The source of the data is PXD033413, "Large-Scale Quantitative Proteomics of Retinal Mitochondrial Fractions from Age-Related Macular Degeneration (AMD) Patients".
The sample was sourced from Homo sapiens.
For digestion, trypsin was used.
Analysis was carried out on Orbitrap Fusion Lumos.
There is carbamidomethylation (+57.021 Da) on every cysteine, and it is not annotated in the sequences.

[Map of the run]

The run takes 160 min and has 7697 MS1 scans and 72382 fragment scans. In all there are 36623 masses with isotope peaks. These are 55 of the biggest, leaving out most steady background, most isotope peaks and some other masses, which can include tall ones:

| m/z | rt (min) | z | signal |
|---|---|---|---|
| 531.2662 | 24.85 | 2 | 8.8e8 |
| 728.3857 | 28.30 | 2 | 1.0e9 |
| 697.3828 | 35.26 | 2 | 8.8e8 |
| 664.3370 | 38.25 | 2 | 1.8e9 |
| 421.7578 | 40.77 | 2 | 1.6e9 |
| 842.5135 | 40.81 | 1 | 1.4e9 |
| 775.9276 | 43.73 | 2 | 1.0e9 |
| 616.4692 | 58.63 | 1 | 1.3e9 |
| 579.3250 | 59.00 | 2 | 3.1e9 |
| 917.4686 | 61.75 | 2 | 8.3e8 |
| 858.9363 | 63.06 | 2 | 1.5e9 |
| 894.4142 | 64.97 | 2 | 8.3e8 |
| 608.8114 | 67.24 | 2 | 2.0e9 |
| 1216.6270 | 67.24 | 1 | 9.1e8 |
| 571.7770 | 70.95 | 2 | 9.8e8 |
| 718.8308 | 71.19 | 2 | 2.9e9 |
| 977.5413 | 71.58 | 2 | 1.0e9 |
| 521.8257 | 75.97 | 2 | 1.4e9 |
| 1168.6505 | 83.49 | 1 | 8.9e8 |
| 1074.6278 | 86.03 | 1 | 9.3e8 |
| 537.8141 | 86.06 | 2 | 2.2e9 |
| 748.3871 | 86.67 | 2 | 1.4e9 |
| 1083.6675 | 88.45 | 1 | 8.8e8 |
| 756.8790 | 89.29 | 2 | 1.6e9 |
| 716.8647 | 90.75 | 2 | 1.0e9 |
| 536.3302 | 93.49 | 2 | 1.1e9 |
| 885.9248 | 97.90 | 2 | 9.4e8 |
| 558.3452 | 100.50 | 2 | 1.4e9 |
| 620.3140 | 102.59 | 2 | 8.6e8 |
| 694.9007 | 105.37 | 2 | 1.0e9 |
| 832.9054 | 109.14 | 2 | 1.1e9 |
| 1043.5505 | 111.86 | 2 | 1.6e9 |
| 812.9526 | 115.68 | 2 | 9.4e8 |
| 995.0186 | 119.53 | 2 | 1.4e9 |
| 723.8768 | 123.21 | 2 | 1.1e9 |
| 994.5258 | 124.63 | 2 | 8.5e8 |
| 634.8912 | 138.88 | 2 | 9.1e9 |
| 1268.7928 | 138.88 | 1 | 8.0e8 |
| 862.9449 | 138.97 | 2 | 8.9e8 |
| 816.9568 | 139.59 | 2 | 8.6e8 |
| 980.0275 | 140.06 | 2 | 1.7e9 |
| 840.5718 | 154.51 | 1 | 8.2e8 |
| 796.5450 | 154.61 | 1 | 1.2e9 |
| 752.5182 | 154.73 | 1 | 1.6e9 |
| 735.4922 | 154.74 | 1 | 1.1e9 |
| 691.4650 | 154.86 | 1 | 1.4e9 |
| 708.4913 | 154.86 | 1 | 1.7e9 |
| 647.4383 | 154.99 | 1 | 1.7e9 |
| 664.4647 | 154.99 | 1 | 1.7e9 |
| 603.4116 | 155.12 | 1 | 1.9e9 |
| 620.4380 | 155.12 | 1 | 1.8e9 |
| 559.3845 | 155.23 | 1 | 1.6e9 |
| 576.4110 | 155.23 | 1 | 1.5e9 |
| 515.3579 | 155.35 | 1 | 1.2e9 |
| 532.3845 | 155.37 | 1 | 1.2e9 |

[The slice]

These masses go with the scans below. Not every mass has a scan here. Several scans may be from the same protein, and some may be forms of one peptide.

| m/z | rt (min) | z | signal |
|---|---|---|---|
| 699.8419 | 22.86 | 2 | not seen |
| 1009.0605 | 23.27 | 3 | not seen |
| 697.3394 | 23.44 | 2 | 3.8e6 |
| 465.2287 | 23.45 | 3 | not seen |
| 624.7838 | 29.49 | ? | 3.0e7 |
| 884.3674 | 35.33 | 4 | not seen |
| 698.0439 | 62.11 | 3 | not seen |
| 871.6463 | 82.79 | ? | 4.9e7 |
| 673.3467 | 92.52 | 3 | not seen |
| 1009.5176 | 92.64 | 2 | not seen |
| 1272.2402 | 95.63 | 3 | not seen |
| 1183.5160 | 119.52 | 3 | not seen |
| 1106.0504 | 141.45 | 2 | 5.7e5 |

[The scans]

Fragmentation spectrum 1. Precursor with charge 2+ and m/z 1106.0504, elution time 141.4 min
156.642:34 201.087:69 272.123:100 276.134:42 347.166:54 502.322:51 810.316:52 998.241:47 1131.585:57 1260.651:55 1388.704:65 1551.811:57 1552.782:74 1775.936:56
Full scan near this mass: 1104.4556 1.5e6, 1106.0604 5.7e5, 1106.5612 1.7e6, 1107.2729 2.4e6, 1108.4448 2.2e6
Identified fragments:
502.322,y4+
1260.651,y11+
1388.704,y12+ +Q
201.087,b2+ +AE
272.123,b3+ +A
276.134,internal-FQ
Candidates, best first:
  AEAFQLYQEAAQLDMLLEK, 90%
From: Flotillin-1 (FLOT1, O75955)

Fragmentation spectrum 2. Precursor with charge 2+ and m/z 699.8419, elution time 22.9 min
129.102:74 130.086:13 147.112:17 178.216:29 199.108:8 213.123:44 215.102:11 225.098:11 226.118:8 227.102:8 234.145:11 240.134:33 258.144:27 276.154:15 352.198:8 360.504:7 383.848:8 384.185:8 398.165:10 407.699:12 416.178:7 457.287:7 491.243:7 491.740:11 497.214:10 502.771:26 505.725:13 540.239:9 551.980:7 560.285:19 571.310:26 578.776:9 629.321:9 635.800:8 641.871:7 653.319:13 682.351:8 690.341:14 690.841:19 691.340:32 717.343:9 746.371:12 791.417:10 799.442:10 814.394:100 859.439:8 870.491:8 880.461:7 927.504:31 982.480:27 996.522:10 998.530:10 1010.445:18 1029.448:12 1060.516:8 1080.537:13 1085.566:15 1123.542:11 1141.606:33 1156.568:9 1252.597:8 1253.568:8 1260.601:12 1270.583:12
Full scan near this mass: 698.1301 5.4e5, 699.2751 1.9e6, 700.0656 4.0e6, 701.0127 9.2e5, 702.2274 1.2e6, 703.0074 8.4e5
Identified fragments:
147.112,y1+ +K
276.154,y2+ +E
746.371,y6+
859.439,y7+ +L
996.522,y8+ +H
578.776,y9++ +C
1270.583,y10+ +N
635.800,y10++
540.239,b4+
653.319,b5+ +L
384.185,b6++ +N
1010.445,b8+ +EN
505.725,b8++
1123.542,b9+ +I
1252.597,b10+ +E
129.102,y1-H2O+
130.086,y1-NH3+
258.144,y2-H2O+
1253.568,y10-NH3+
226.118,b2-NH3+
497.214,b8-NH3++
690.841,prec-H2O++
691.340,prec-NH3++
Candidates, best first:
  KNCHLNENIEK, 99%
From: Isopentenyl-diphosphate Delta-isomerase 1 (IDI1, Q13907)

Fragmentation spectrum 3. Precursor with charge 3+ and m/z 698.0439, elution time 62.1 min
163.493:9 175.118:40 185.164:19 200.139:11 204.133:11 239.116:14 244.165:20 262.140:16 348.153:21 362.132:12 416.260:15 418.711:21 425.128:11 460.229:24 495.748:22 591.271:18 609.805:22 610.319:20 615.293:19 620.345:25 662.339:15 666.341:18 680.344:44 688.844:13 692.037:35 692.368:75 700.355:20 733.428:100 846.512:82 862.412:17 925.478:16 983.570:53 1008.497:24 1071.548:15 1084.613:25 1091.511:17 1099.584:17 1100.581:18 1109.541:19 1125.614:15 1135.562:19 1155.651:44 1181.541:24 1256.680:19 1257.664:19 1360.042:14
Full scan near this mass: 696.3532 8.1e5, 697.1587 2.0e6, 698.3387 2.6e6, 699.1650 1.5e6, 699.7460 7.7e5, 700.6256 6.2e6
Identified fragments:
175.118,y1+ +R
620.345,y5+
733.428,y6+ +L
846.512,y7+ +I
983.570,y8+ +H
1084.613,y9+ +T
1155.651,y10+ +A
418.711,b7++
1008.497,b9+ +TA
1109.541,b10+ +T
680.344,b12++ +HI
460.229,b8-H2O++
495.748,b9-H2O++
615.293,b11-NH3++
692.037,prec-H2O+++
692.368,prec-NH3+++
Candidates, best first:
  RPIMSNHTATHILNFALR, 90%
From: Alanine--tRNA ligase, cytoplasmic (AARS1, P49588)

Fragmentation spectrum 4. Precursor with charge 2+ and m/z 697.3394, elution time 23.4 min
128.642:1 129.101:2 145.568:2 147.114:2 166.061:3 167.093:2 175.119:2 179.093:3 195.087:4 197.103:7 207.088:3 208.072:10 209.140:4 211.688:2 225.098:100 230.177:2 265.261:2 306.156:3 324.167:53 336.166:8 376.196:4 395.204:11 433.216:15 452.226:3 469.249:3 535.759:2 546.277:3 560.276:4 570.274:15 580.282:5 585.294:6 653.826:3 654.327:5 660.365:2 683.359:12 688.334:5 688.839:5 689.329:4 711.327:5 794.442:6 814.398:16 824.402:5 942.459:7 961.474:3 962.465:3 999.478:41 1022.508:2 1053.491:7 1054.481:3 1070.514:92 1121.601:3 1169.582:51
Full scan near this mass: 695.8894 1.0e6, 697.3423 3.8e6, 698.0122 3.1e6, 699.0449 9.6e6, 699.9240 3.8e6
Identified fragments:
175.119,y1+ +R
376.196,y4+ +GGS
433.216,y5+ +G
570.274,y6+ +H
683.359,y7+ +L
814.398,y8+ +M
942.459,y9+ +Q
999.478,y10+ +G
1070.514,y11+ +A
535.759,y11++
1169.582,y12+ +V
585.294,y12++
653.826,y13++ +H
225.098,b2+ +SH
324.167,b3+ +V
395.204,b4+ +A
452.226,b5+ +G
580.282,b6+ +Q
711.327,b7+ +M
824.402,b8+ +L
961.474,b9+ +H
1053.491,y11-NH3+
207.088,b2-H2O+
306.156,b3-H2O+
197.103,a2+
688.334,prec-H2O++
167.093,internal-HG-CO
195.087,internal-HG
654.327,y13++ 13C
688.839,prec-H2O++ 13C
Candidates, best first:
  SHVAGQMLHGGGSR, 99%
From: Carnitine O-acetyltransferase (CRAT, P43155)

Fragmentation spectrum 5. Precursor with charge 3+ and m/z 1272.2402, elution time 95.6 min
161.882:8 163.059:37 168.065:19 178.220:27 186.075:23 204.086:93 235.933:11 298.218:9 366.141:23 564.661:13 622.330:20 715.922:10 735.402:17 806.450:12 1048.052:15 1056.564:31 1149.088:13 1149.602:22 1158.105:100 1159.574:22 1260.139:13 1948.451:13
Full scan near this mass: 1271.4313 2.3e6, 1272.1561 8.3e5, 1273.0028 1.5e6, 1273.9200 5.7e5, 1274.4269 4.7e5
Identified fragments: -
Candidates, best first: not identified

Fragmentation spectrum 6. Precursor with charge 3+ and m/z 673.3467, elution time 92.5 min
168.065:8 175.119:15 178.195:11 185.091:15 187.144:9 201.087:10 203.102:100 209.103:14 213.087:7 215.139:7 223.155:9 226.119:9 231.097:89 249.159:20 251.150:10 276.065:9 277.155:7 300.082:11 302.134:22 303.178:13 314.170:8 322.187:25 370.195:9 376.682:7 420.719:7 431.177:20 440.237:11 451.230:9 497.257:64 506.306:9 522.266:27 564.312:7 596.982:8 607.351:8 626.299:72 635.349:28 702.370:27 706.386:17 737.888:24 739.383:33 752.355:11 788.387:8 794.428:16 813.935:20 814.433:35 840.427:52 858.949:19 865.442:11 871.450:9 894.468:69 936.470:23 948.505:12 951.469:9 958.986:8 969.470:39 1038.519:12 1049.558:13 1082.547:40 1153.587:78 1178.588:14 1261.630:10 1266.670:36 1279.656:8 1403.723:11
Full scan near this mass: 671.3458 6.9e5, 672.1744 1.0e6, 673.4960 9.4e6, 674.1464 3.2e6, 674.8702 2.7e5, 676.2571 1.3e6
Identified fragments:
175.119,y1+ +R
303.178,y2+ +Q
440.237,y3+ +H
497.257,y4+ +G
626.299,y5+ +E
739.383,y6+ +L
370.195,y6++
840.427,y7+ +T
420.719,y7++
969.470,y8+ +E
1082.547,y9+ +L
1153.587,y10+ +A
1266.670,y11+ +I
1403.723,y12+ +H
702.370,y12++
737.888,y13++ +A
794.428,y14++ +I
858.949,y15++ +E
894.468,y16++ +A
958.986,y17++ +E
231.097,b2+ +TE
302.134,b3+ +A
431.177,b4+ +E
752.355,b7+ +IAH
376.682,b7++
865.442,b8+ +I
936.470,b9+ +A
1049.558,b10+ +L
1178.588,b11+ +E
1279.656,b12+ +T
951.469,y8-H2O+
213.087,b2-H2O+
1261.630,b12-H2O+
203.102,a2+
187.144,internal-TL-CO
201.087,internal-EA
209.103,internal-AH
215.139,internal-TL
223.155,internal-HI-CO
251.150,internal-HI
314.170,internal-AEI
322.187,internal-IAH
451.230,internal-EIAH
Candidates, best first:
  TEAEIAHIALETLEGHQR, 99%
From: Flotillin-1 (FLOT1, O75955)

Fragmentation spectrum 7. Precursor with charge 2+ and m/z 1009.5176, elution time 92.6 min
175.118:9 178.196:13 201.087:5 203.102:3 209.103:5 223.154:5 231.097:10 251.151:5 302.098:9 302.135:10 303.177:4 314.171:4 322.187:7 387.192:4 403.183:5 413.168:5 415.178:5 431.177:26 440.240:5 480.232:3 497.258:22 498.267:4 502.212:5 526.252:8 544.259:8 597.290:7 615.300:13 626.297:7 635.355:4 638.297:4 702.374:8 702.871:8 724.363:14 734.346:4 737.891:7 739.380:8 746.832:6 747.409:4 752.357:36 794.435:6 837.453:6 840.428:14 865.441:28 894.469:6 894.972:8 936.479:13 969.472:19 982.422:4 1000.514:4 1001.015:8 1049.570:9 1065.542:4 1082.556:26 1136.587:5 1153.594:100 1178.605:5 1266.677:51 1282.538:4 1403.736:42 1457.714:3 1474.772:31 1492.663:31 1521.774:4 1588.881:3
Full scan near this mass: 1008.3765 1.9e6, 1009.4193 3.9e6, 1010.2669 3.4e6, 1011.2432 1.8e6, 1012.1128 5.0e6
The same neutral mass as scan 6, at another charge and at about the same time. Recurring here: that scan's y9+, y10+, y11+, y12+, y12++, y13++, y14++ and y16++.
Identified fragments:
175.118,y1+ +R
303.177,y2+ +Q
440.240,y3+ +H
497.258,y4+ +G
626.297,y5+ +E
739.380,y6+ +L
840.428,y7+ +T
969.472,y8+ +E
1082.556,y9+ +L
1153.594,y10+ +A
1266.677,y11+ +I
1403.736,y12+ +H
702.374,y12++
1474.772,y13+ +A
737.891,y13++
794.435,y14++ +I
894.469,y16++ +AE
231.097,b2+ +TE
302.135,b3+ +A
431.177,b4+ +E
544.259,b5+ +I
615.300,b6+ +A
752.357,b7+ +H
865.441,b8+ +I
936.479,b9+ +A
1049.570,b10+ +L
1178.605,b11+ +E
1521.774,b14+ +TLE
480.232,y4-NH3+
1065.542,y9-NH3+
413.168,b4-H2O+
526.252,b5-H2O+
597.290,b6-H2O+
734.346,b7-H2O+
203.102,a2+
403.183,a4+
724.363,a7+
1000.514,prec-H2O++
1001.015,prec-NH3++
201.087,internal-EA
209.103,internal-AH
223.154,internal-HI-CO
251.151,internal-HI
314.171,internal-AEI
322.187,internal-IAH
702.871,y12++ 13C
894.972,y16++ 13C
Candidates, best first:
  TEAEIAHIALETLEGHQR, 99%
From: Flotillin-1 (FLOT1, O75955)

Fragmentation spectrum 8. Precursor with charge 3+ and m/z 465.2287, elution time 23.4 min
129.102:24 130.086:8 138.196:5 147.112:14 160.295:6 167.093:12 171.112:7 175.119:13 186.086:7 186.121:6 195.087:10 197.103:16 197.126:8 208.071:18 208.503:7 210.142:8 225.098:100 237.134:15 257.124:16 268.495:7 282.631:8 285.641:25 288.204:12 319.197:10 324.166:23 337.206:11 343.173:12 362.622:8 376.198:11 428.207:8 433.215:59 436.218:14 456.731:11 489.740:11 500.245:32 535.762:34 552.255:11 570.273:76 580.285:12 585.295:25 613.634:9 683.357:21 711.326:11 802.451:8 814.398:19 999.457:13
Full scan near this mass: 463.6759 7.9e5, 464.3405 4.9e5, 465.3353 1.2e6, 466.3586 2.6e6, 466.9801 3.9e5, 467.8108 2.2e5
The same neutral mass as scan 4, at another charge and at about the same time. Recurring here: scan 4's y1+, y4+, y5+, y6+, y7+, y8+, y11++ and y12++.
Identified fragments:
175.119,y1+ +R
376.198,y4+ +GGS
433.215,y5+ +G
570.273,y6+ +H
285.641,y6++
683.357,y7+ +L
814.398,y8+ +M
500.245,y10++ +GQ
535.762,y11++ +A
585.295,y12++ +V
436.218,y13+++ +H
225.098,b2+ +SH
324.166,b3+ +V
580.285,b6+ +AGQ
711.326,b7+ +M
197.103,a2+
167.093,internal-HG-CO
171.112,internal-VA
186.086,internal-GQ
195.087,internal-HG
237.134,internal-HV
257.124,internal-AGQ
Candidates, best first:
  SHVAGQMLHGGGSR, 99%
From: Carnitine O-acetyltransferase (CRAT, P43155)

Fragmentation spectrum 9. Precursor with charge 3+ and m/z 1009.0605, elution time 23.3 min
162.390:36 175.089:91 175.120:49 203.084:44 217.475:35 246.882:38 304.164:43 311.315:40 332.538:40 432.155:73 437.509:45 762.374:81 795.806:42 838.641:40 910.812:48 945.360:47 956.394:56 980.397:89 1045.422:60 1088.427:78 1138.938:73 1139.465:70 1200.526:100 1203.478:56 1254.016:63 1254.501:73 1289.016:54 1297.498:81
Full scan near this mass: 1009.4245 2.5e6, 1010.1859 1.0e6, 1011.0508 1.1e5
Identified fragments:
175.120,y1+ +R
304.164,y2+ +E
762.374,y6+
1200.526,y10+
980.397,y17++
1088.427,y19++ +SE
1138.938,y20++ +T
1203.478,y21++ +E
1254.016,y22++ +T
1297.498,y23++ +S
203.084,b2+ +MA
432.155,b4+ +ND
1289.016,y23-NH3++
175.089,a2+
Candidates, best first:
  MANDSTETSEAGEEEEDHEGDSENKER, 90%
From: Synaptic vesicle membrane protein VAT-1 homolog-like (VAT1L, Q9HCJ6)

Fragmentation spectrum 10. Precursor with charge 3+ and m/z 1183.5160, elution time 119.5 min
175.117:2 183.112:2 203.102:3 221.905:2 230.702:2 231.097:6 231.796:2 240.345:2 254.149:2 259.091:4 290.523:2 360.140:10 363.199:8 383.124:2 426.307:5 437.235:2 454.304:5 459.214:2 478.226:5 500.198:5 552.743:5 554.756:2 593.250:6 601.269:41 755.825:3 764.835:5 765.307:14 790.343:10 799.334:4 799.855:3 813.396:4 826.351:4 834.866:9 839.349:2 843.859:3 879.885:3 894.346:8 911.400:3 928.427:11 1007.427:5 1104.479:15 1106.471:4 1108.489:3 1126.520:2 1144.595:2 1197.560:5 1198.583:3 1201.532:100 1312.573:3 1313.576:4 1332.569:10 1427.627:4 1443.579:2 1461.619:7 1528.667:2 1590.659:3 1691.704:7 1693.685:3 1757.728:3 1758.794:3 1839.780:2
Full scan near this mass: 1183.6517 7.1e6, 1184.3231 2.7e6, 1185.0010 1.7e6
Identified fragments: -
Candidates, best first: not identified
Several fragments fit a peptide of similar m/z: LGLGIDEDDPTADDTSAAVTEEMPPLEGDDDTSR [z=3] - y1+ 175.117, y3+ 363.199, b5+ 454.304, y4+ 478.226, y5+ 593.250, y7+ 765.307, b8+ 813.396, y8+ 894.346, b9+ 928.427, y9+ 1007.427, y10+ 1104.479, b11+ 1126.520, b12+ 1197.560, y11+ 1201.532, y12+ 1332.569, y13+ 1461.619, b15+ 1528.667, y14+ 1590.659, y15+ 1691.704

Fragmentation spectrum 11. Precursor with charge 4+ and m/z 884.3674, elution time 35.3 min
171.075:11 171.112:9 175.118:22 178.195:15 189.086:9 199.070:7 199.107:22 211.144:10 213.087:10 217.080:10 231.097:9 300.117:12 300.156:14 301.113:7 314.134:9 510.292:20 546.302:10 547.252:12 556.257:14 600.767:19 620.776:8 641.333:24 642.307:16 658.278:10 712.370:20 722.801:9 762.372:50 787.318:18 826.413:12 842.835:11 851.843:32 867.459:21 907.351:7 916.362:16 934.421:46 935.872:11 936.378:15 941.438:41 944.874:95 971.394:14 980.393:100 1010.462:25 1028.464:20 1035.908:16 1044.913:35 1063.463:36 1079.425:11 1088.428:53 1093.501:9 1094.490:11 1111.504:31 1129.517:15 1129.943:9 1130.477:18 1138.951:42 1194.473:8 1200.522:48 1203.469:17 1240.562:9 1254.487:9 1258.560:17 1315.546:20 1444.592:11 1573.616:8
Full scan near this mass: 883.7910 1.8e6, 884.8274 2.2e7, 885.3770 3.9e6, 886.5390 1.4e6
Relative to scan 9, the neutral mass is about 509.28 Da heavier. Recurring here: that scan's y1+, y6+, y10+, y17++, y19++, y20++ and y21++. Shifted by that mass: scan 9's b2+ to 712.370 (b7+ here), b4+ to 941.438 (b9+ here).
Identified fragments:
175.118,y1+ +R
546.302,y4+ +NKE
762.372,y6+ +SE
934.421,y8+ +GD
1063.463,y9+ +E
1200.522,y10+ +H
600.767,y10++
1315.546,y11+ +D
658.278,y11++
1444.592,y12+ +E
722.801,y12++
787.318,y13++ +E
851.843,y14++ +E
916.362,y15++ +E
944.874,y16++ +G
980.393,y17++ +A
1044.913,y18++ +E
1088.428,y19++ +S
1138.951,y20++ +T
1203.469,y21++ +E
199.107,b2+ +TP
300.156,b3+ +T
510.292,b5+ +PL
641.333,b6+ +M
712.370,b7+ +A
826.413,b8+ +N
941.438,b9+ +D
1028.464,b10+ +S
1129.517,b11+ +T
1258.560,b12+ +E
842.835,y14-H2O++
907.351,y15-H2O++
935.872,y16-H2O++
971.394,y17-H2O++
1035.908,y18-H2O++
1079.425,y19-H2O++
1129.943,y20-H2O++
1194.473,y21-H2O++
1010.462,b10-H2O+
1111.504,b11-H2O+
171.112,a2+
171.075,internal-ST-H2O
189.086,internal-ST
199.070,internal-SE-H2O
211.144,internal-PL
213.087,internal-TE-H2O
217.080,internal-SE
231.097,internal-TE
301.113,internal-AND
936.378,y16-H2O++ 13C
Candidates, best first:
  TPTPLMANDSTETSEAGEEEEDHEGDSENKER, 80%
  PTTPLMANDSTETSEAGEEEEDHEGDSENKER, 20%
Two adjacent residues could be the other way round.
From: Synaptic vesicle membrane protein VAT-1 homolog-like (VAT1L, Q9HCJ6), if the peptide is right

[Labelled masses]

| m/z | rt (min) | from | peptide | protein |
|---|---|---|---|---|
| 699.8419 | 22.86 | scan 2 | KNCHLNENIEK | IDI1 |
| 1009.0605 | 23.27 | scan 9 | MANDSTETSEAGEEEEDHEGDSENKER | VAT1L |
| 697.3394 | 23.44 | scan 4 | SHVAGQMLHGGGSR | CRAT |
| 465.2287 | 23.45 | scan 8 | SHVAGQMLHGGGSR | CRAT |
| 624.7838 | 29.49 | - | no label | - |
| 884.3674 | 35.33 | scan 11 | TPTPLMANDSTETSEAGEEEEDHEGDSENKER (uncertain) | VAT1L, if the peptide is right |
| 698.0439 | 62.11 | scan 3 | RPIMSNHTATHILNFALR | AARS1 |
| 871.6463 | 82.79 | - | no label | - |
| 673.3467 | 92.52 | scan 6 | TEAEIAHIALETLEGHQR | FLOT1 |
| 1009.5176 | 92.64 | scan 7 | TEAEIAHIALETLEGHQR | FLOT1 |
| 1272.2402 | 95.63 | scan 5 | no label | - |
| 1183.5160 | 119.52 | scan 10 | no label | - |
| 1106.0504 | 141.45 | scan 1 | AEAFQLYQEAAQLDMLLEK | FLOT1 |

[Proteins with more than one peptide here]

- Scans 1, 6 and 7: 2 peptides of Flotillin-1 (FLOT1, O75955). These scans cover residues 92-109 and 342-360 of its 427 residues.